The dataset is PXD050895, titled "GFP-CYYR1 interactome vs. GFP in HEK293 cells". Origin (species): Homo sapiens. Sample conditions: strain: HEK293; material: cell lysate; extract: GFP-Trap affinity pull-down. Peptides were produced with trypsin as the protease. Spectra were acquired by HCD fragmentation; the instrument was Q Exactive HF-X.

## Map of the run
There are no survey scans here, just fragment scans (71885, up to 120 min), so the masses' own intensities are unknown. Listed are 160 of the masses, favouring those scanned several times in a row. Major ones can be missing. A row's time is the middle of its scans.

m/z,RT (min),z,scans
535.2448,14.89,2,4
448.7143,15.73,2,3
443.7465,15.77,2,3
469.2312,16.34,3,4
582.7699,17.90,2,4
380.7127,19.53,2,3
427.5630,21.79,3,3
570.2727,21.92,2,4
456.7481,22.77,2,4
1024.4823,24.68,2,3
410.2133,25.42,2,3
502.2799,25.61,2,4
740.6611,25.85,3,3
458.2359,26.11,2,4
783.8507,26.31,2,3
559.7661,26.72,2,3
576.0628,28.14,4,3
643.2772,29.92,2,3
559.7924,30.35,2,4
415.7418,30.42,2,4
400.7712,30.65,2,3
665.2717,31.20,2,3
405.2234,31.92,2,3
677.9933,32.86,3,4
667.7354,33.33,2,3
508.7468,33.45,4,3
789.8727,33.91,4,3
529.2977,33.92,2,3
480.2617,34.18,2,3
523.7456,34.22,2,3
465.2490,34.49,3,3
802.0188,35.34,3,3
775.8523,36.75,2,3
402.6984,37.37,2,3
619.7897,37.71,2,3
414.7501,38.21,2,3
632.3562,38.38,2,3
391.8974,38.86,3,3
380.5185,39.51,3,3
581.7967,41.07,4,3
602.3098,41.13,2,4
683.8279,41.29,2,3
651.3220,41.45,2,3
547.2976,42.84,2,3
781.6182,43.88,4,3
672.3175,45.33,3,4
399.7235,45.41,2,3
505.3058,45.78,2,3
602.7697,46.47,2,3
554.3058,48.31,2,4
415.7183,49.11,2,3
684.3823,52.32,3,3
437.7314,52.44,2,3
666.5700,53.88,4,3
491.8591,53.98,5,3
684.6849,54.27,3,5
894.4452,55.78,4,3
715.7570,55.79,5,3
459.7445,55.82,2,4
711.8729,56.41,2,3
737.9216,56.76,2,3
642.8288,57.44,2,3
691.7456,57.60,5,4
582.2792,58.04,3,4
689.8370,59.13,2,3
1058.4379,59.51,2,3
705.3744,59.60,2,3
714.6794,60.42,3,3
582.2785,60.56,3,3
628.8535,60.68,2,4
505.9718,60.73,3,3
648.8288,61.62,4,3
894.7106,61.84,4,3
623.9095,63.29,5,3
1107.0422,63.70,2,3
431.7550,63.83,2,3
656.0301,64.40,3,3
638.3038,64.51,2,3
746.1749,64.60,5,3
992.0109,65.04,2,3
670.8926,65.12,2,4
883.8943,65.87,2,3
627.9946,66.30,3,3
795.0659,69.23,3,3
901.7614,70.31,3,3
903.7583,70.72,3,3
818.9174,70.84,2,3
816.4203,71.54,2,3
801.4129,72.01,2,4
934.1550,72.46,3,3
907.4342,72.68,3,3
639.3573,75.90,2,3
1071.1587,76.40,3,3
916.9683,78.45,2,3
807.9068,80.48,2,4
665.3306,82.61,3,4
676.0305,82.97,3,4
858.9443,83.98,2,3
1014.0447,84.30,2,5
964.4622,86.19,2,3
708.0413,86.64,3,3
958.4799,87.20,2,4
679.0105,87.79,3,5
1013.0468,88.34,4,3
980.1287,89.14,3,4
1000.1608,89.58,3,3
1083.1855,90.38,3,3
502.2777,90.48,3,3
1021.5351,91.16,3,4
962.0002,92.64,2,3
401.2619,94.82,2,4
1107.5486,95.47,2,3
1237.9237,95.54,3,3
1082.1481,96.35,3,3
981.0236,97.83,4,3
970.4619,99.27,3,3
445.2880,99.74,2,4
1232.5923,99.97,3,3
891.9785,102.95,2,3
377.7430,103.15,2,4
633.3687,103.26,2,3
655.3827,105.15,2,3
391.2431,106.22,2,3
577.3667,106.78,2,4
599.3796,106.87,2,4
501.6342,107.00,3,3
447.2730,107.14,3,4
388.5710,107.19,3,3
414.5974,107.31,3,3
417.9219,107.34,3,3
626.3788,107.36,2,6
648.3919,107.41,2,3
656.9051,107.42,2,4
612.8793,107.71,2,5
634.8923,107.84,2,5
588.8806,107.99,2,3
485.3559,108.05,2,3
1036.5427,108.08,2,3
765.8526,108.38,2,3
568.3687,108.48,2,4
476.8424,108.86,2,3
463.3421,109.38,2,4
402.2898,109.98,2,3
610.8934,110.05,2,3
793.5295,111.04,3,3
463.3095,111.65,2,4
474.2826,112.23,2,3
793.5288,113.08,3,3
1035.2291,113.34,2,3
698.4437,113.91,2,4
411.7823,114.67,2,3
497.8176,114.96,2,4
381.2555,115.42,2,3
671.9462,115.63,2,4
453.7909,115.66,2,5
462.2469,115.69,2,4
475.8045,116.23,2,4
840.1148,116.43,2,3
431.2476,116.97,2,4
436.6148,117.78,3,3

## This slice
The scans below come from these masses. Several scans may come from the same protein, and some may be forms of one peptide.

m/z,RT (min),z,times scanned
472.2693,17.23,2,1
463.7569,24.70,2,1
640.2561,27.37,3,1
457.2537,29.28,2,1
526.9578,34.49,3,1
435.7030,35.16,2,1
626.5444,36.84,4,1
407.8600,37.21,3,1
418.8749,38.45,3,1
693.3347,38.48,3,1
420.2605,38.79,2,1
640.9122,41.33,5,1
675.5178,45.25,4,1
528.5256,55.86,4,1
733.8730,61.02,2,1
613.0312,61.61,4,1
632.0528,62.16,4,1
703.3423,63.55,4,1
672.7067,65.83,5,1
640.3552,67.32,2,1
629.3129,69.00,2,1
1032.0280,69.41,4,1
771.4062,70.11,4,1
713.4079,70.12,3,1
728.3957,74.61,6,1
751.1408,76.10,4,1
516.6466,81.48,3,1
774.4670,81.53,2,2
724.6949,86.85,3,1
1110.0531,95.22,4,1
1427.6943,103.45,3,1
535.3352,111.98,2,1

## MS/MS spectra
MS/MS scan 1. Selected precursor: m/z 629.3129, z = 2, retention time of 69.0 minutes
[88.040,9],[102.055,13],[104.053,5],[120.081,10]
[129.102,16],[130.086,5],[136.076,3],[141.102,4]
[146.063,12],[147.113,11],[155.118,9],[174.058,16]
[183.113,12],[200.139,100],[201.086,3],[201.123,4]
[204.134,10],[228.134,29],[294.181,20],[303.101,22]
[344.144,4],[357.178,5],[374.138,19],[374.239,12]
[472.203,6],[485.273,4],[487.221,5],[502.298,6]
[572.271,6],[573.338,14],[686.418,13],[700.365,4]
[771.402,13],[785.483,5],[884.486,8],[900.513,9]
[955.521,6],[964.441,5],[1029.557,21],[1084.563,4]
Assigned peaks: 147.113 [y_1 +K], 294.181 [y_2 +F], 572.271 [y_4 +YD], 700.365 [y_5 +K], 771.402 [y_6 +A], 884.486 [y_7 +I], 955.521 [y_8 +A], 1084.563 [y_9 +E], 174.058 [b_1 +[Acetyl]-M], 303.101 [b_2 +E], 374.138 [b_3 +A], 487.221 [b_4 +I], 964.441 [b_8], 129.102 [y_1-18], 130.086 [y_1-17], 146.063 [a_1], 88.040 [imm. D], 102.055 [imm. E], 104.053 [imm. M], 120.081 [imm. F], 136.076 [imm. Y]
Best hit: [Acetyl]-MEAIAKYDFK
Chance of being right: 99%
Likely also present: NIEDVIAQGIGK (2+, m/z 628.85): 204.134 [y_2], 228.134 [b_2], 357.178 [b_3], 374.239 [y_4], 472.203 [b_4], 502.298 [y_5], 573.338 [y_6], 686.418 [y_7], 785.483 [y_8], 900.513 [y_9], 1029.557 [y_10]

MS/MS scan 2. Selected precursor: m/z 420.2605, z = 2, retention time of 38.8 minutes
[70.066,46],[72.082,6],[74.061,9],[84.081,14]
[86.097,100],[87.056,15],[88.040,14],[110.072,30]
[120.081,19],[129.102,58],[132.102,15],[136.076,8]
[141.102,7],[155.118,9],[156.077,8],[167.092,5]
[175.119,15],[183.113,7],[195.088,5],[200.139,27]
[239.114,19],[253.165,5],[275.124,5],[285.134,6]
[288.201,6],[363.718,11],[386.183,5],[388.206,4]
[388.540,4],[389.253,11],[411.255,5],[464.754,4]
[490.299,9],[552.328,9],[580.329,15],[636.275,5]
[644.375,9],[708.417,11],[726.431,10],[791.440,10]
Assigned peaks: no ion series assigned
Best hit: none found

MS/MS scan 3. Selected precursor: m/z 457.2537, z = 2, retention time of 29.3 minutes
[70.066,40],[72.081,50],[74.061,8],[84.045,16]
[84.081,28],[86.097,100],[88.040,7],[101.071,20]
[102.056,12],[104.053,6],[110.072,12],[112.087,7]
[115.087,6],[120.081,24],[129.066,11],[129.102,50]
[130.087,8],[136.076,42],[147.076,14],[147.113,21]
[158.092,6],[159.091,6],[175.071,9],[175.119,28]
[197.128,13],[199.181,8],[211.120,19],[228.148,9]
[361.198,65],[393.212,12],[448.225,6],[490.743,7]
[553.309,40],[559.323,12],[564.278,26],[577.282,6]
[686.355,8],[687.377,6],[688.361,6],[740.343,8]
Assigned peaks: 175.119 [y_1 +R], 361.198 [y_2 +W], 686.355 [y_5 +PLD], 228.148 [b_2 +AR], 553.309 [b_5 +PLD], 158.092 [y_1-17], 211.120 [b_2-17], 70.066 [imm. P], 86.097 [imm. L/I], 88.040 [imm. D], 112.087 [imm. R-17], 159.091 [imm. W]
Best hit: ARPLDWR
Chance of being right: 70%

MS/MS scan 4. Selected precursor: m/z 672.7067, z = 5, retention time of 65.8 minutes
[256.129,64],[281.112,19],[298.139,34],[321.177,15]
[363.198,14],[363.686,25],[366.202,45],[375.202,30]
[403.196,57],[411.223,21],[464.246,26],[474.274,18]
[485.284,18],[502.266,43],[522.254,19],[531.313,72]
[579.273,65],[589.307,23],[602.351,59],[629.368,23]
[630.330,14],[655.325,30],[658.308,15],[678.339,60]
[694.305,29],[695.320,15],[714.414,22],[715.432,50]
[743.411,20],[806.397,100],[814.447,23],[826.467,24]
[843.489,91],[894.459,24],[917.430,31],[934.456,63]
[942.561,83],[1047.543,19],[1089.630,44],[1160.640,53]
Assigned peaks: 695.320 [y_13^2], 658.308 [y_17^3], 589.307 [b_5], 363.686 [b_6^2 +H], 694.305 [b_12^2]
Best hit: RGDFIHVMDNSDPNWWKGACHGQTGMFPR
Chance of being right: 60%
Likely also present: SPAFVQLAPLSSK (2+, m/z 672.88): 256.129 [b_3], 321.177 [y_3], 403.196 [b_4], 502.266 [b_5], 531.313 [y_5], 602.351 [y_6], 715.432 [y_7], 743.411 [b_7], 814.447 [b_8], 843.489 [y_8], 942.561 [y_9], 1089.630 [y_10]

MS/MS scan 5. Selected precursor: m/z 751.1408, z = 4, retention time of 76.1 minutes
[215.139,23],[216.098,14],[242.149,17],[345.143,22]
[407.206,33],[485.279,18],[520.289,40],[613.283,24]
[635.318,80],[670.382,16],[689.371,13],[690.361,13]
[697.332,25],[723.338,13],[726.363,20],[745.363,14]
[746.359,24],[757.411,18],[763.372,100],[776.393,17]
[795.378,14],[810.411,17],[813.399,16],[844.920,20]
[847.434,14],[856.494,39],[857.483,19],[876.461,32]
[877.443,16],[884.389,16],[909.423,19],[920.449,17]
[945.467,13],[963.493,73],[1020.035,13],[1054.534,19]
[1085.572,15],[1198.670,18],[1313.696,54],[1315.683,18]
Assigned peaks: 407.206 [y_3 +TMR], 520.289 [y_4 +I], 635.318 [y_5 +D], 763.372 [y_6 +Q], 876.461 [y_7 +L], 963.493 [y_8 +S], 844.920 [y_14^2], 670.382 [b_6], 757.411 [b_7 +S], 856.494 [b_8 +V], 1085.572 [b_10 +TQ], 1198.670 [b_11 +L], 1313.696 [b_12 +D], 1020.035 [b_18^2], 745.363 [y_6-18], 746.359 [y_6-17], 945.467 [y_8-18], 723.338 [y_12-18^2], 1054.534 [b_19-18^2], 215.139 [int. IT], 242.149 [int. QL], 613.283 [int. PKEEE], 726.363 [int. PKEEEL]
Best hit: VDRLSVSVTQLDPKEEELSLQDITMR
Chance of being right: 90%

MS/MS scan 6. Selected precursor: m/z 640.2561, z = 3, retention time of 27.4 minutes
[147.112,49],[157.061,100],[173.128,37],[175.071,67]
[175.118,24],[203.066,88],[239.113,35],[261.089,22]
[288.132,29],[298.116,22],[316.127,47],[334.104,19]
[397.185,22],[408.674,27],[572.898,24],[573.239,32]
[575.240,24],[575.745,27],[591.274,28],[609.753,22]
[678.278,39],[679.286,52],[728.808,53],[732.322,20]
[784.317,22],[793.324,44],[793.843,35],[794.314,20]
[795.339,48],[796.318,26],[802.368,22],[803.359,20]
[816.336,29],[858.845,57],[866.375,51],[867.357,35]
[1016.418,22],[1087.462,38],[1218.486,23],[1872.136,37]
Assigned peaks: 147.112 [y_1 +K], 1016.418 [y_9], 1087.462 [y_10 +A], 1218.486 [y_11 +M], 609.753 [y_11^2], 678.278 [y_12^2 +H], 728.808 [y_13^2 +T], 793.324 [y_14^2 +E], 858.845 [y_15^2 +M], 572.898 [y_15^3], 203.066 [b_2 +SD], 334.104 [b_3 +M], 816.336 [y_7-18], 408.674 [y_7-18^2], 784.317 [y_14-18^2], 175.071 [a_2], 239.113 [int. TH], 261.089 [int. ME]
Best hit: SDMETHMAAE[Dehydrated]H[Oxidation]CQVTCK
Chance of being right: 25%
Next best: SDMETHM[Oxidation]AAEHCQVT[Dehydrated]CK (10%); SDMETHM[Oxidation]AAE[Dehydrated]HCQVTCK (5%)

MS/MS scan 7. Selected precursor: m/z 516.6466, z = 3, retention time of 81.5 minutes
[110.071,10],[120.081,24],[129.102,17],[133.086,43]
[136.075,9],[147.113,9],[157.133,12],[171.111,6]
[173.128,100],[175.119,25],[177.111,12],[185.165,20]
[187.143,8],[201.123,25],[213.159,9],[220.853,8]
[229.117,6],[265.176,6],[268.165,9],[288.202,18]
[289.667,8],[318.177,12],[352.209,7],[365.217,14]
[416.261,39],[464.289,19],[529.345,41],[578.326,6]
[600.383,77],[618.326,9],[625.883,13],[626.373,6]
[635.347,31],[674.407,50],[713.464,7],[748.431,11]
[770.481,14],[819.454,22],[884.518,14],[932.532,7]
Assigned peaks: 175.119 [y_1 +R], 288.202 [y_2 +L], 416.261 [y_3 +Q], 529.345 [y_4 +L], 265.176 [y_4^2], 600.383 [y_5 +A], 713.464 [y_6 +L], 770.481 [y_7 +G], 625.883 [y_12^2], 674.407 [y_13^2 +P], 201.123 [b_2 +SI], 173.128 [a_2], 171.111 [int. GL], 185.165 [int. LV-28], 213.159 [int. LV], 268.165 [int. PGL], 365.217 [int. IPPG], 464.289 [int. PPGLV], 578.326 [int. PPGLVN]
Best hit: SIPPGLVNGLALQLR
Chance of being right: 99%

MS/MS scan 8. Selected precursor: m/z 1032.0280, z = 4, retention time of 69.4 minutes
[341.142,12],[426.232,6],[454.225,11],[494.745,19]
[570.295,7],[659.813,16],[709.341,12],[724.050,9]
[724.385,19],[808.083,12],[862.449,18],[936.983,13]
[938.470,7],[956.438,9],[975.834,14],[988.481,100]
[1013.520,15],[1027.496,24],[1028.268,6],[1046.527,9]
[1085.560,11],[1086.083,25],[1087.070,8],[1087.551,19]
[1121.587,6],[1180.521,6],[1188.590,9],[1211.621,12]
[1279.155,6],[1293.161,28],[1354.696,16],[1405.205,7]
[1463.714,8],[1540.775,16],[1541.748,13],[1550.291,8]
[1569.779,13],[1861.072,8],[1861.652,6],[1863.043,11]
Assigned peaks: 570.295 [y_6], 988.481 [y_10], 494.745 [y_10^2], 1087.551 [y_11 +V], 1540.775 [y_15], 1354.696 [y_25^2], 956.438 [b_9], 1027.496 [b_10 +A], 659.813 [b_13^2 +PGH], 709.341 [b_14^2 +V], 936.983 [b_18^2], 1211.621 [b_23^2], 808.083 [b_23^3], 1293.161 [b_24^2 +Y], 862.449 [b_24^3], 975.834 [b_27^3 +PEN], 1013.520 [b_28^3 +I], 1046.527 [b_29^3 +V], 341.142 [int. PEN], 454.225 [int. PENI]
Best hit: NRDSQNGAIAPGHVSVIRPPQNLYPENIVPSFSPGPSGR
Chance of being right: 90%

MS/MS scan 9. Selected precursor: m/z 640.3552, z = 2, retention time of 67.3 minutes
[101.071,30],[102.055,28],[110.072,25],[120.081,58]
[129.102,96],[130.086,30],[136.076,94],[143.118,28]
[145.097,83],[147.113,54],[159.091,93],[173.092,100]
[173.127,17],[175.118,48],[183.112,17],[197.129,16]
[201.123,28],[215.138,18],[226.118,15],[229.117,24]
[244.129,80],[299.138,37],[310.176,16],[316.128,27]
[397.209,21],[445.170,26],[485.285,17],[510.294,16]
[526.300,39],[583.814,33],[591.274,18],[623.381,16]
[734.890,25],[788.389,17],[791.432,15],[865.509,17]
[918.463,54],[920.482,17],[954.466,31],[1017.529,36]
Assigned peaks: 147.113 [y_1 +K], 310.176 [y_2 +Y], 397.209 [y_3 +S], 510.294 [y_4 +L], 623.381 [y_5 +I], 865.509 [y_7 +NK], 526.300 [y_8^2 +W], 583.814 [y_9^2 +D], 229.117 [b_2 +ID], 129.102 [y_1-18], 130.086 [y_1-17], 201.123 [a_2], 136.076 [imm. Y], 159.091 [imm. W]
Best hit: IDWNKILSYK
Chance of being right: 99%

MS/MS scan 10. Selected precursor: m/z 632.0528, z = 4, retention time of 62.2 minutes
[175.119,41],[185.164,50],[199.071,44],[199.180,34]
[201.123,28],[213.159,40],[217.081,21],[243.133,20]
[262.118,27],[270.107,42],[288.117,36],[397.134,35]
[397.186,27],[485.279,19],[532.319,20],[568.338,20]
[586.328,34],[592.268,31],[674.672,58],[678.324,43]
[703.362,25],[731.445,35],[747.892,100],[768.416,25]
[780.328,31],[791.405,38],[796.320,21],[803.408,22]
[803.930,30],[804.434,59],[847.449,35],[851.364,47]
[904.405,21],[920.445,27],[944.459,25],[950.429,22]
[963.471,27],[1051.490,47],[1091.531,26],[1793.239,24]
Assigned peaks: 944.459 [y_8], 1091.531 [y_9 +F], 703.362 [y_12^2 +SVK], 803.408 [y_14^2 +SL], 674.672 [y_18^3], 217.081 [b_2 +ES], 199.071 [b_2-18]
Best hit: ESESAPGDFSLSVKFGNDVQHFK
Chance of being right: 90%

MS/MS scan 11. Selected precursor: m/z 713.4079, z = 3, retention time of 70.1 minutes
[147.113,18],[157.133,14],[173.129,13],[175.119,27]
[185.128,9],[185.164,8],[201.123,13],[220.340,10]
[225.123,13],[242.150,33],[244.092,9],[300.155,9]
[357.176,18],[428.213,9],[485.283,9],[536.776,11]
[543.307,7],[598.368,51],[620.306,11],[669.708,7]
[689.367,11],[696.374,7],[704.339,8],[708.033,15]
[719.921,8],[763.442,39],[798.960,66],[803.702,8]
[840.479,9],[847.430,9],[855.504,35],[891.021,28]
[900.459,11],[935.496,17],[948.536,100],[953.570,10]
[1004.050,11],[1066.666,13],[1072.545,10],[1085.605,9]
Assigned peaks: 175.119 [y_1 +R], 719.921 [y_13^2], 763.442 [y_14^2 +S], 798.960 [y_15^2 +A], 855.504 [y_16^2 +L], 891.021 [y_17^2 +A], 948.536 [y_18^2 +D], 242.150 [b_2 +LQ], 357.176 [b_3 +D], 428.213 [b_4 +A], 1004.050 [y_19-17^2], 225.123 [b_2-17], 157.133 [int. AL-28], 173.129 [int. SI-28], 185.128 [int. AL], 201.123 [int. SI], 244.092 [int. QD], 300.155 [int. DAL]
Best hit: LQDALASNAGLTQSIPILRR as its M+1 isotope
Chance of being right: 90%

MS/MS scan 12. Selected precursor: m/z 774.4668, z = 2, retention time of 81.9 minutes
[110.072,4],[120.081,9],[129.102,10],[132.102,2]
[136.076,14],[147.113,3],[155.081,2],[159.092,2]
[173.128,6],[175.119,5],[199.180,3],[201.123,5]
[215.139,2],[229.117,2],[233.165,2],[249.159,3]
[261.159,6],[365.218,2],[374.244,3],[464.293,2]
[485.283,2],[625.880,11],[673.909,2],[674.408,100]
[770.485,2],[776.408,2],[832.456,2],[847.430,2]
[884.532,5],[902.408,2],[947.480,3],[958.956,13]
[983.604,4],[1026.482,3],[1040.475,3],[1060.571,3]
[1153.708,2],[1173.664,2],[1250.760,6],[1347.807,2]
The same neutral mass as scan 7, at another charge and at about the same time. Shared peaks include that scan's b_2, y_1, y_7, y_12^2 and y_13^2.
Assigned peaks: 175.119 [y_1 +R], 770.485 [y_7], 884.532 [y_8 +N], 983.604 [y_9 +V], 1153.708 [y_11 +GL], 1250.760 [y_12 +P], 625.880 [y_12^2], 1347.807 [y_13 +P], 674.408 [y_13^2], 201.123 [b_2 +SI], 173.128 [a_2], 155.081 [int. PG], 365.218 [int. IPPG]
Best hit: SIPPGLVNGLALQLR
Chance of being right: 99%

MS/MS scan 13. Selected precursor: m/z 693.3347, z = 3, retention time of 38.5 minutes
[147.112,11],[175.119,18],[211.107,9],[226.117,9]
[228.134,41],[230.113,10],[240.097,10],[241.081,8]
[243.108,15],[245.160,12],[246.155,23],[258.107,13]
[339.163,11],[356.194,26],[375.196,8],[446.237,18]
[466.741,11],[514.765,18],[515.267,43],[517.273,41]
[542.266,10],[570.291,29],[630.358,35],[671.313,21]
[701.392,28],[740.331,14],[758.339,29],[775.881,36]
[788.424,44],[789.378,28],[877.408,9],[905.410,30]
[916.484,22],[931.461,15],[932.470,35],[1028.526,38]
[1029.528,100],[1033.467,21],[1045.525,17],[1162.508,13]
Assigned peaks: 175.119 [y_1 +R], 246.155 [y_2 +A], 375.196 [y_3 +E], 446.237 [y_4 +A], 517.273 [y_5 +A], 630.358 [y_6 +L], 701.392 [y_7 +A], 788.424 [y_8 +S], 916.484 [y_9 +Q], 1045.525 [y_10 +E], 542.266 [b_4], 671.313 [b_5 +E], 758.339 [b_6 +S], 905.410 [b_7 +F], 1033.467 [b_8 +Q], 1162.508 [b_9 +E], 740.331 [b_6-18], 877.408 [a_7], 230.113 [int. QE-28], 240.097 [int. QE-18], 258.107 [int. QE]
Best hit: RQQEESFQEQSALAAEAR
Chance of being right: 99%

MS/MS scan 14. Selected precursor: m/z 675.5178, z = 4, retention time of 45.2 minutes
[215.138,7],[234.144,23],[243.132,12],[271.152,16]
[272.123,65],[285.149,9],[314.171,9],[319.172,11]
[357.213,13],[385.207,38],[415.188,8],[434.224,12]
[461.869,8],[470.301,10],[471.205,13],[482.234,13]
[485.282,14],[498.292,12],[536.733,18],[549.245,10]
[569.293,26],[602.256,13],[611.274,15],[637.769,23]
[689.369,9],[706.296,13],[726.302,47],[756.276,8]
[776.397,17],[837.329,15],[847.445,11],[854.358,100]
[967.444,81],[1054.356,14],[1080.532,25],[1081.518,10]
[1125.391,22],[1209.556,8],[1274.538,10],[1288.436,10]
Assigned peaks: 234.144 [y_2 +SK], 434.224 [y_4 +AE], 549.245 [y_5 +D], 1054.356 [y_9], 1125.391 [y_10 +A], 1288.436 [y_11 +Y], 569.293 [b_4], 285.149 [b_4^2], 415.188 [b_6^2 +ME], 536.733 [b_8^2 +NE], 602.256 [b_9^2 +M], 1274.538 [b_10 +A], 637.769 [b_10^2], 706.296 [b_11^2 +H], 471.205 [b_11^3]
Best hit: FRQHMENEMAHYACD[Dehydrated]CW[Oxidation]DAESK
Chance of being right: 40%

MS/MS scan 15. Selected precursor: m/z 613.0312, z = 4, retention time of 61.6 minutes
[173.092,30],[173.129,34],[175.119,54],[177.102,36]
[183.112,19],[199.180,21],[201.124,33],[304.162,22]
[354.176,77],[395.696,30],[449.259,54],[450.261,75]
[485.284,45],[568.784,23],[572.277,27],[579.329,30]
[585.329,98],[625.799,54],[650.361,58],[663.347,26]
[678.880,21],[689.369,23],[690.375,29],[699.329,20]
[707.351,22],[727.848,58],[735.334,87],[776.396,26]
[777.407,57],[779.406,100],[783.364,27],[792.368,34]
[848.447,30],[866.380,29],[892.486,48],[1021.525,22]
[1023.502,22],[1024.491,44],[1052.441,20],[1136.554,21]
Assigned peaks: 175.119 [y_1 +R], 304.162 [y_2 +E], 579.329 [y_4 +FK], 650.361 [y_5 +A], 779.406 [y_6 +E], 892.486 [y_7 +L], 1021.525 [y_8 +E], 1136.554 [y_9 +D], 568.784 [y_9^2], 625.799 [y_10^2 +N], 699.329 [y_11^2 +F], 727.848 [y_12^2 +G], 792.368 [y_13^2 +E], 783.364 [y_19^3], 173.092 [b_2 +TA], 572.277 [b_5 +DRQ], 735.334 [b_6 +Y], 866.380 [b_7 +M], 1052.441 [b_9 +EG]
Best hit: TADRQYMEGFNDELEAFKER
Chance of being right: 99%

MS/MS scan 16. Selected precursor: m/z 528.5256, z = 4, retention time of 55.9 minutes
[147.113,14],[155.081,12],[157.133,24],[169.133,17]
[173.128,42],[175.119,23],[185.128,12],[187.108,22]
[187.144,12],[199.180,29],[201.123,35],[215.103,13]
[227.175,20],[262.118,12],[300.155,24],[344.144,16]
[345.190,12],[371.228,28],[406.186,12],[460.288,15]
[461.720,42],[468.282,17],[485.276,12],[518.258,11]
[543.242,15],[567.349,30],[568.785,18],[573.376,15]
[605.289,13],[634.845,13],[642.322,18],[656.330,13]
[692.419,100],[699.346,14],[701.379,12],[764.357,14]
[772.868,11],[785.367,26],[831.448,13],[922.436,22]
Assigned peaks: 175.119 [y_1 +R], 406.186 [y_3 +CQ], 543.242 [y_4 +H], 656.330 [y_5 +I], 785.367 [y_6 +E], 922.436 [y_7 +H], 461.720 [y_7^2], 518.258 [y_8^2 +I], 568.785 [y_9^2 +T], 642.322 [y_10^2 +F], 699.346 [y_11^2 +N], 772.868 [y_12^2 +F], 371.228 [b_3 +KEI], 468.282 [b_4 +P], 567.349 [b_5 +V], 764.357 [y_12-17^2]
Best hit: KEIPVFNFTIHEIHCQR
Chance of being right: 99%

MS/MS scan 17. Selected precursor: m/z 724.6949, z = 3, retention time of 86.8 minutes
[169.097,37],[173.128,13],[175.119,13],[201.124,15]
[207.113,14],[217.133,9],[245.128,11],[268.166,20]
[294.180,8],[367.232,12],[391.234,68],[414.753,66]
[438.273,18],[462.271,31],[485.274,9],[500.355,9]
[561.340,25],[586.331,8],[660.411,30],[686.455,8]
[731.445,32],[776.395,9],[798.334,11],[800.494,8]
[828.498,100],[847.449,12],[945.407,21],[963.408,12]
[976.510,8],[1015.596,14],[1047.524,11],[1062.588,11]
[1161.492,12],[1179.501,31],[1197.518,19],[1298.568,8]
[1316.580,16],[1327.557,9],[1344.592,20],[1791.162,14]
Assigned peaks: 294.180 [y_2 +FK], 391.234 [y_3 +P], 462.271 [y_4 +A], 561.340 [y_5 +V], 660.411 [y_6 +V], 731.445 [y_7 +A], 828.498 [y_8 +P], 414.753 [y_8^2], 963.408 [b_8], 1197.518 [b_10 +FS], 1344.592 [b_11 +F], 798.334 [b_7-18], 945.407 [b_8-18], 1179.501 [b_10-18], 1327.557 [b_11-17], 169.097 [int. PA], 217.133 [int. FP-28], 245.128 [int. FP], 268.166 [int. PAV], 367.232 [int. PAVV], 438.273 [int. PAVVA]
Best hit: EGDEQRTFFSFPAVVAPFK
Chance of being right: 99%

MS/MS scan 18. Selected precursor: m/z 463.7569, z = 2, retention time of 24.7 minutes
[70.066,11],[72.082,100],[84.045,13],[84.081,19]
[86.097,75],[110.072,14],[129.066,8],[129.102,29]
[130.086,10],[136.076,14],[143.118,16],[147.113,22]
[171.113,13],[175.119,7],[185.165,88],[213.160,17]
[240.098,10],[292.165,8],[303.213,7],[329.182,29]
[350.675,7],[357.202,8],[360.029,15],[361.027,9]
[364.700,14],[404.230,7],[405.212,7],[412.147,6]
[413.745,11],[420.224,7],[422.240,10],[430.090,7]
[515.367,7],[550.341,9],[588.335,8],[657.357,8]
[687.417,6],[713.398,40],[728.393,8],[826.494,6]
Assigned peaks: 147.113 [y_1 +K], 303.213 [y_2 +R], 515.367 [y_4 +LV], 687.417 [y_6 +GD], 240.098 [b_2 +[Gln->pyro-Glu]-QQ], 412.147 [b_4 +GD], 129.102 [y_1-18], 130.086 [y_1-17], 84.045 [a_1], 72.082 [imm. V], 84.081 [imm. K-17], 86.097 [imm. L/I]
Best hit: [Gln->pyro-Glu]-QQGDLVRK
Chance of being right: 99%

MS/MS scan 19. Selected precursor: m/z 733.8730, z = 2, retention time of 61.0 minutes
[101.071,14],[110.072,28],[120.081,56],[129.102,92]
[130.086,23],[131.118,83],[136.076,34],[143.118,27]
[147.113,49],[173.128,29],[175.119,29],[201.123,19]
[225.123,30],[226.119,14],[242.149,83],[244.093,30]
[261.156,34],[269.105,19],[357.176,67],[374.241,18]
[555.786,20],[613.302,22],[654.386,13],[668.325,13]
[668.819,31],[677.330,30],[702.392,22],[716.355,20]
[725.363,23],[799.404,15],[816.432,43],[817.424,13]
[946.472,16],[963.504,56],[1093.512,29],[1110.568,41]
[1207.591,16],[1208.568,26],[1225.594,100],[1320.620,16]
Assigned peaks: 147.113 [y_1 +K], 261.156 [y_2 +N], 374.241 [y_3 +L], 1093.512 [b_8], 1320.620 [b_10 +LN], 129.102 [y_1-18], 130.086 [y_1-17], 101.071 [a_1], 725.363 [prec-17^2], 120.081 [imm. F]
Best hit: QQFRDFRDLNK
Chance of being right: 25%
Next best: LGGRSGGYSSGKQGR (5%)

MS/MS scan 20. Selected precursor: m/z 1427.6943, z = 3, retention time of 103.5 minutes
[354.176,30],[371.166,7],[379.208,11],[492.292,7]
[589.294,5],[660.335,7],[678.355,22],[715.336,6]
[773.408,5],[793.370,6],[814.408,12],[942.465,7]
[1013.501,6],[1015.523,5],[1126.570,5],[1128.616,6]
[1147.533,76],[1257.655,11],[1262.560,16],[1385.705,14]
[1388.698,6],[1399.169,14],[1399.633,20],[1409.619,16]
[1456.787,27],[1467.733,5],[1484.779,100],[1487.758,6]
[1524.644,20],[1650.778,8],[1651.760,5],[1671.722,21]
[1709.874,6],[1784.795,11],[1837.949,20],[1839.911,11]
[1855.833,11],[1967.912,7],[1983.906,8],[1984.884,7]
Assigned peaks: 379.208 [y_3 +GFR], 492.292 [y_4 +L], 678.355 [y_6 +GE], 793.370 [y_7 +D], 1147.533 [y_10 +PQE], 1262.560 [y_11 +D], 1409.619 [y_12 +F], 1524.644 [y_13 +D], 1671.722 [y_14 +F], 1784.795 [y_15 +L], 1855.833 [y_16 +A], 1983.906 [y_17 +Q], 1399.169 [y_24^2], 371.166 [b_3 +NQQ], 1015.523 [b_8], 1128.616 [b_9 +I], 1257.655 [b_10 +E], 1385.705 [b_11 +Q], 1484.779 [b_12 +V], 1709.874 [b_14 +PQ], 1837.949 [b_15 +Q], 660.335 [y_6-18], 1467.733 [b_12-17], 1456.787 [a_12], 354.176 [int. PQQ], 589.294 [int. PTYVQ], 715.336 [int. PQQPTY]
Best hit: NQQIFLRDIEQVPQQPTYVQALFDFDPQEDGELGFR
Chance of being right: 99%

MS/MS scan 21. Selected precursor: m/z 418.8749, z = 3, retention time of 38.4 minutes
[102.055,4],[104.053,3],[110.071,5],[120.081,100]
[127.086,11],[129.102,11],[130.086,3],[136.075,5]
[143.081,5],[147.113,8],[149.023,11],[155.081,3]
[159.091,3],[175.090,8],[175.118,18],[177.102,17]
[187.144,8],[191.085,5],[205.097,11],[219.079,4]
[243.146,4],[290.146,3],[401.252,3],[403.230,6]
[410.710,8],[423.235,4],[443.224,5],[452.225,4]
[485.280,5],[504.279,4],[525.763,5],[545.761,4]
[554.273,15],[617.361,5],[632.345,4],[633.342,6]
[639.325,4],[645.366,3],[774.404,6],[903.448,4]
Assigned peaks: 175.118 [y_1 +R], 290.146 [y_2 +D], 403.230 [y_3 +I], 645.366 [y_5 +NK], 774.404 [y_6 +E], 903.448 [y_7 +E], 452.225 [y_7^2], 525.763 [y_8^2 +F], 554.273 [y_9^2 +G], 205.097 [b_2 +FG], 443.224 [y_7-18^2], 545.761 [y_9-17^2], 177.102 [a_2], 243.146 [int. NK], 102.055 [imm. E], 120.081 [imm. F]
Best hit: FGFEENKIDR
Chance of being right: 99%

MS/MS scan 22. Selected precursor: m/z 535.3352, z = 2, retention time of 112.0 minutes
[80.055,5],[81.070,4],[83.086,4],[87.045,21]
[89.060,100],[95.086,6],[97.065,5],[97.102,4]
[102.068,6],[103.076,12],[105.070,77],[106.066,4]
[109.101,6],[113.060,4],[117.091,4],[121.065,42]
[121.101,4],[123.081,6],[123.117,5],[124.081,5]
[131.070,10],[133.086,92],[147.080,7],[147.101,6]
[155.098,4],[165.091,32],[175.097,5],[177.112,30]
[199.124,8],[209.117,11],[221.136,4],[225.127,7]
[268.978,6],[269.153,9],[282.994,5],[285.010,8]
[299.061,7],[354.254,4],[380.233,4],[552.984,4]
Assigned peaks: no ion series assigned
Best hit: not identified

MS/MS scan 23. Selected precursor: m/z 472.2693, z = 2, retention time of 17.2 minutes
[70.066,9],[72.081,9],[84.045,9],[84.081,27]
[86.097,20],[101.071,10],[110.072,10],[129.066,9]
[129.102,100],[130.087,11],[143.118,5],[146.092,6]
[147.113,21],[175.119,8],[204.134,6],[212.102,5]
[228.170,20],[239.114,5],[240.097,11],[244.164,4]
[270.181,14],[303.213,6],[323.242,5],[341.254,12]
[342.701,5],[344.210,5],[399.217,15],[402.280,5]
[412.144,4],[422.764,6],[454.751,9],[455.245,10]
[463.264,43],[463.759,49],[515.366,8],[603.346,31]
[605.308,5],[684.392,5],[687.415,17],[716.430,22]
Against scan 18, the neutral mass is about 17.02 Da heavier. The peaks in common include scan 18's y_1, y_2, y_4 and y_6.
Assigned peaks: 147.113 [y_1 +K], 303.213 [y_2 +R], 402.280 [y_3 +V], 515.366 [y_4 +L], 687.415 [y_6 +GD], 344.210 [y_6^2], 399.217 [b_7^2], 129.102 [y_1-18], 130.087 [y_1-17], 239.114 [b_2-18], 240.097 [b_2-17], 412.144 [b_4-17], 101.071 [a_1], 463.264 [prec-18^2], 463.759 [prec-17^2], 72.081 [imm. V], 84.045 [imm. Q-17], 84.081 [imm. K-17], 86.097 [imm. L/I]
Best hit: QQGDLVRK
Chance of being right: 99%

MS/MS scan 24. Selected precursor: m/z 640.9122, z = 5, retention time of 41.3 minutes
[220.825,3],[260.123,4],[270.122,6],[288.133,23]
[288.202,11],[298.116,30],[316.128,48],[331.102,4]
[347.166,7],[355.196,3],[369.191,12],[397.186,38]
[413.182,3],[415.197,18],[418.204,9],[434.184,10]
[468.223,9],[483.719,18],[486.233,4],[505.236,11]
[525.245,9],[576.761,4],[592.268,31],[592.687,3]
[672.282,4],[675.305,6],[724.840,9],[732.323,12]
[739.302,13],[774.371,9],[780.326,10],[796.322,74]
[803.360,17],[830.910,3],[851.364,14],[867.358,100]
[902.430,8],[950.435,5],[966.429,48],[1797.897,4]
Assigned peaks: no ion series assigned
Best hit: no peptide assigned

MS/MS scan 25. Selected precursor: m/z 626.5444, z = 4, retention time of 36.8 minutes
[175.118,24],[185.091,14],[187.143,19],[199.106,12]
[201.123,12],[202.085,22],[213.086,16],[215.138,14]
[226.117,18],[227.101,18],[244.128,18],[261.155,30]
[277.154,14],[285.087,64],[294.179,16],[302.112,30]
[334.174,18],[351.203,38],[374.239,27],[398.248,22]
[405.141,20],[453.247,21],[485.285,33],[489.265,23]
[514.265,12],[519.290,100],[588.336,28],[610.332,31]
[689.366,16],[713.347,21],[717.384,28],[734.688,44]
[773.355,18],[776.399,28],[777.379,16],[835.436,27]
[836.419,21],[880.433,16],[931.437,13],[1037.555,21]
Assigned peaks: 261.155 [y_2 +NK], 374.239 [y_3 +L], 489.265 [y_4 +D], 588.336 [y_5 +V], 880.433 [y_7 +YE], 931.437 [y_16^2], 734.688 [y_19^3 +PDK], 302.112 [b_2 +WD], 244.128 [y_2-17]
Best hit: WDPDKAGDKPHM[Oxidation]QTYEVDLNK
Chance of being right: 90%

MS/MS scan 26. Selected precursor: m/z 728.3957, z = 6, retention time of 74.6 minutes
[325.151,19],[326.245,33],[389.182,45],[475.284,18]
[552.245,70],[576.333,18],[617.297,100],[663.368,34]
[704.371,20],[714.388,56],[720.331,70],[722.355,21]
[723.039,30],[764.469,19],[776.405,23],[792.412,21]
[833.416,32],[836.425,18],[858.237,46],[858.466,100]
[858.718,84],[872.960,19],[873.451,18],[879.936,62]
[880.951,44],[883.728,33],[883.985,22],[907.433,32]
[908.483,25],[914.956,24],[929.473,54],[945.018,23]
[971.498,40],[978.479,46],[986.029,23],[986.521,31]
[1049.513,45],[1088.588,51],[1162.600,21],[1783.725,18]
Assigned peaks: no ion series assigned
Best hit: not identified

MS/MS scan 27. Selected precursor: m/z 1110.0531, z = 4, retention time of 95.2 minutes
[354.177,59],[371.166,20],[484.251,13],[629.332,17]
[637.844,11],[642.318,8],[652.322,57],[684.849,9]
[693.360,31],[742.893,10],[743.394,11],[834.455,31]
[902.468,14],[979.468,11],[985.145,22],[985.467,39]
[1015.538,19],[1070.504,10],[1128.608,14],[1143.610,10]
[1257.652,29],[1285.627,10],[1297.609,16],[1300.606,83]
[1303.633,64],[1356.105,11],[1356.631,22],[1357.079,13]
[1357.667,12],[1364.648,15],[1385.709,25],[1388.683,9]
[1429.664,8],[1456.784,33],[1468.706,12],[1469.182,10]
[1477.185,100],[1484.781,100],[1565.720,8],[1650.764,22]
Compared with scan 20, this peptide measures about 156.12 Da heavier. The peaks in common include that scan's b_3, b_8, b_9, b_10, b_11 and b_12. Moved by the same mass: that scan's y_10 to 1303.633 (y_11 here), y_12 to 1565.720 (y_13 here).
Assigned peaks: 834.455 [y_7], 1303.633 [y_11], 652.322 [y_11^2], 1565.720 [y_13 +FD], 1070.504 [y_18^2], 1300.606 [y_22^2], 1364.648 [y_23^2 +Q], 985.145 [y_25^3 +PQ], 371.166 [b_3 +NQQ], 484.251 [b_4 +I], 1015.538 [b_8], 1128.608 [b_9 +I], 1257.652 [b_10 +E], 629.332 [b_10^2], 1385.709 [b_11 +Q], 693.360 [b_11^2], 1484.781 [b_12 +V], 742.893 [b_12^2], 1285.627 [y_11-18], 684.849 [b_11-17^2], 1456.784 [a_12], 354.177 [int. PQQ], 743.394 [b_12^2 M+1]
Best hit: NQQIFLRDIEQVPQQPTYVQALFDFDPQEDGELGFRR
Chance of being right: 90%

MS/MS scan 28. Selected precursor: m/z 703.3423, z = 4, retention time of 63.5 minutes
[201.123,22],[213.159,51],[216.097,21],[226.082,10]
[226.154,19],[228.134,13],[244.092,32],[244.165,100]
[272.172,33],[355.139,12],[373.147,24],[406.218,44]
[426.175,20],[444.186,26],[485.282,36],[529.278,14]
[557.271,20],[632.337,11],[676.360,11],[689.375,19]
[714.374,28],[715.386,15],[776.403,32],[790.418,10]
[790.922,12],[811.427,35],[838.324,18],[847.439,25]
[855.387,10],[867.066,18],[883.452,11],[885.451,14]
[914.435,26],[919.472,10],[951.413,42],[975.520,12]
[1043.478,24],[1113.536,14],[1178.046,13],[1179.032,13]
Assigned peaks: 244.165 [y_2 +PK], 676.360 [y_6], 975.520 [y_9 +NGK], 790.418 [y_14^2], 883.452 [y_15^2 +W], 1113.536 [y_19^2], 1178.046 [y_20^2 +E], 213.159 [b_2 +VL], 226.154 [y_2-18], 790.922 [y_14^2 M+1]
Best hit: VLNEECDQNWYKAELNGKDGFIPK
Chance of being right: 90%

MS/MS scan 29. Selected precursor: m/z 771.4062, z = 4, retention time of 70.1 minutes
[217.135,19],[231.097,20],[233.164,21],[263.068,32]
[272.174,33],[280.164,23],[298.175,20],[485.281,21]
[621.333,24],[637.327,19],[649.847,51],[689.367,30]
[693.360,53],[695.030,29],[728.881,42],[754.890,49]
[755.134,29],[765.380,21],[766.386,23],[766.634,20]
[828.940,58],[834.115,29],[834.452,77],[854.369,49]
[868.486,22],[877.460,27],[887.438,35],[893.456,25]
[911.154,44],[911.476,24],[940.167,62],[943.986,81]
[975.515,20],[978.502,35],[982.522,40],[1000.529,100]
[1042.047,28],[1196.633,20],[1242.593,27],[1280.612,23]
Assigned peaks: 868.486 [y_7], 621.333 [y_10^2 +PFE], 649.847 [y_11^2 +G], 693.360 [y_12^2 +S], 728.881 [y_13^2 +A], 828.940 [y_15^2 +LS], 893.456 [y_16^2 +E], 943.986 [y_17^2 +T], 1042.047 [y_19^2 +PV], 695.030 [y_19^3], 887.438 [b_9], 1000.529 [b_10 +I], 1196.633 [b_12 +PV], 982.522 [b_10-18], 231.097 [int. TE], 280.164 [int. SIP-18], 298.175 [int. SIP]
Best hit: GLGSELKDSIPVTELSASGPFESHDLLRK
Chance of being right: 90%

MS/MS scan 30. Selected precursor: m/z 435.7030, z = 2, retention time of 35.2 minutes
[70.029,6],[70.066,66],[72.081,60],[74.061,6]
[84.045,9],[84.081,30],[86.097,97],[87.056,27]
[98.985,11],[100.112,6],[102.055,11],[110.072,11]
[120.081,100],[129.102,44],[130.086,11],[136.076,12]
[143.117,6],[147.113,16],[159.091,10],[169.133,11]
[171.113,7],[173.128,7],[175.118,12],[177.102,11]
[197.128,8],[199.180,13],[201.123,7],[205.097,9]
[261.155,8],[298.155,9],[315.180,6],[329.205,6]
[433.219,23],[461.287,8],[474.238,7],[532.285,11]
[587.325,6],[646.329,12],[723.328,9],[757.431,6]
Assigned peaks: 147.113 [y_1 +K], 261.155 [y_2 +N], 723.328 [y_6], 205.097 [b_2 +FG], 129.102 [y_1-18], 130.086 [y_1-17], 177.102 [a_2], 84.045 [imm. E-18], 84.081 [imm. K-17], 87.056 [imm. N], 102.055 [imm. E], 120.081 [imm. F]
Best hit: FGFEENK
Chance of being right: 99%

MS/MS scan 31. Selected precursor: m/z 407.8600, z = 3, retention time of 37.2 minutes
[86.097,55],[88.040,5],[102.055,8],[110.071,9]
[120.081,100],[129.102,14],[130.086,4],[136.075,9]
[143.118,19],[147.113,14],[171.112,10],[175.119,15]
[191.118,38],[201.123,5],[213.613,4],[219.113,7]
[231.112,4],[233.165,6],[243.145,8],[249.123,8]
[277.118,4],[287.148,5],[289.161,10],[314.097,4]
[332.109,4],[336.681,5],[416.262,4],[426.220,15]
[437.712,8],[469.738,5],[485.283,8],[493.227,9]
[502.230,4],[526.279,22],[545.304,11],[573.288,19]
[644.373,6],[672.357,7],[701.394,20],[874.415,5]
Assigned peaks: 175.119 [y_1 +R], 289.161 [y_2 +N], 426.220 [y_3 +H], 213.613 [y_3^2], 573.288 [y_4 +F], 287.148 [y_4^2], 672.357 [y_5 +V], 336.681 [y_5^2], 874.415 [y_7 +SD], 437.712 [y_7^2], 502.230 [y_8^2 +E], 219.113 [b_2 +AF], 493.227 [y_8-18^2], 191.118 [a_2], 249.123 [int. FE-28], 277.118 [int. FE], 314.097 [int. ESD-18], 332.109 [int. ESD], 88.040 [imm. D], 102.055 [imm. E], 110.071 [imm. H], 120.081 [imm. F]
Best hit: AFESDVFHNR
Chance of being right: 99%

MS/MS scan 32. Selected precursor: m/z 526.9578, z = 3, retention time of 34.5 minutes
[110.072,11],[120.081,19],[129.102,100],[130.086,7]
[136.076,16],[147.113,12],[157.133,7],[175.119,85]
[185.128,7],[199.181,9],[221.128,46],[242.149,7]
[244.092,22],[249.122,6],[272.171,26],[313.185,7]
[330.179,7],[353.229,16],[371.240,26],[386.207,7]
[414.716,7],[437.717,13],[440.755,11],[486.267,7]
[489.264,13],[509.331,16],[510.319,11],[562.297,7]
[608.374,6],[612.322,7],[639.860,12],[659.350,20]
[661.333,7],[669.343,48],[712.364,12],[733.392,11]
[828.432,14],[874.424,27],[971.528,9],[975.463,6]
Assigned peaks: 175.119 [y_1 +R], 440.755 [y_7^2], 612.322 [y_10^2 +EVD], 669.343 [y_11^2 +N], 733.392 [y_12^2 +K], 489.264 [y_8-18^2], 120.081 [imm. F]
Best hit: IKNEVDSTLTFRR
Chance of being right: 90%

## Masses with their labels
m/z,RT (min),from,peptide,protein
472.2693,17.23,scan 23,QQGDLVRK,GARS1
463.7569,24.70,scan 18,[Gln->pyro-Glu]-QQGDLVRK,GARS1
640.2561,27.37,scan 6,SDMETHMAAE[Dehydrated]H[Oxidation]CQVTCK (only a guess),"TRAFD1, if the peptide is right"
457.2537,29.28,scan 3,ARPLDWR (uncertain),"TSEN34, if the peptide is right"
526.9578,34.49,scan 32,IKNEVDSTLTFRR,SDHB
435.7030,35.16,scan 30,FGFEENK,MND1 (or a close relative)
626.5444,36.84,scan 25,WDPDKAGDKPHM[Oxidation]QTYEVDLNK,SDHB
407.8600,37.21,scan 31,AFESDVFHNR,TRAFD1
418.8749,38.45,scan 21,FGFEENKIDR,MND1
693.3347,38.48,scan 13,RQQEESFQEQSALAAEAR,TSEN34
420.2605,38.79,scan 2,unlabelled,-
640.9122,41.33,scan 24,unlabelled,-
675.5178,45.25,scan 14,FRQHMENEMAHYACD[Dehydrated]CW[Oxidation]DAESK (only a guess),"GARS1, if the peptide is right"
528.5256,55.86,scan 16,KEIPVFNFTIHEIHCQR,TRAFD1
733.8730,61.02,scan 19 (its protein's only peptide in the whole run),QQFRDFRDLNK (only a guess),"RCN3, if the peptide is right (rests on one peptide)"
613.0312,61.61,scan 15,TADRQYMEGFNDELEAFKER,CDC37
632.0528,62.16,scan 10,ESESAPGDFSLSVKFGNDVQHFK,GRB2
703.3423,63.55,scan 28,VLNEECDQNWYKAELNGKDGFIPK,GRB2
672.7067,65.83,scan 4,RGDFIHVMDNSDPNWWKGACHGQTGMFPR (uncertain),"GRB2, if the peptide is right"
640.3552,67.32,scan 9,IDWNKILSYK,CAPZA1 (or a close relative)
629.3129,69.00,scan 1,[Acetyl]-MEAIAKYDFK,GRB2
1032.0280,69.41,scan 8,NRDSQNGAIAPGHVSVIRPPQNLYPENIVPSFSPGPSGR,TRAFD1
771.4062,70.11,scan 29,GLGSELKDSIPVTELSASGPFESHDLLRK,POMP
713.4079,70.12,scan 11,LQDALASNAGLTQSIPILRR as its M+1 isotope,-
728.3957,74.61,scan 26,unlabelled,-
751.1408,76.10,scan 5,VDRLSVSVTQLDPKEEELSLQDITMR,WASF1
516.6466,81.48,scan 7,SIPPGLVNGLALQLR,BID
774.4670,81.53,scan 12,SIPPGLVNGLALQLR,BID
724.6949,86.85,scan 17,EGDEQRTFFSFPAVVAPFK,GARS1
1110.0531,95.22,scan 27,NQQIFLRDIEQVPQQPTYVQALFDFDPQEDGELGFRR,GRB2
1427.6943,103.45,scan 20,NQQIFLRDIEQVPQQPTYVQALFDFDPQEDGELGFR,GRB2
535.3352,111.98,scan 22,unlabelled,-

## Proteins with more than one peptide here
- Scans 1, 10, 20, 27 and 28: 5 peptides of Growth factor receptor-bound protein 2 (GRB2, P62993). These scans cover residues 1-10, 27-50, 87-109 and 143-179 of its 217 residues. Scan 4 may belong here too.
- Scans 8, 16 and 31: 3 peptides of TRAF-type zinc finger domain-containing protein 1 (TRAFD1, O14545). These scans cover residues 18-34, 188-197 and 498-536 of its 582 residues. Scan 6 may belong here too.
- Scans 17, 18 and 23: 2 peptides of Glycine--tRNA ligase (GARS1, P41250). These scans cover residues 73-80 and 597-615 of its 739 residues. Scan 14 may belong here too.
- Scans 21 and 30: 2 peptides of Meiotic nuclear division protein 1 homolog (MND1, Q9BWT6). These scans cover residues 184-193 of its 205 residues. 1 of the peptides could also come from a close relative.
- Scans 25 and 32: 2 peptides of Succinate dehydrogenase [ubiquinone] iron-sulfur subunit, mitochondrial (SDHB, P21912). These scans cover residues 47-67 and 79-91 of its 280 residues.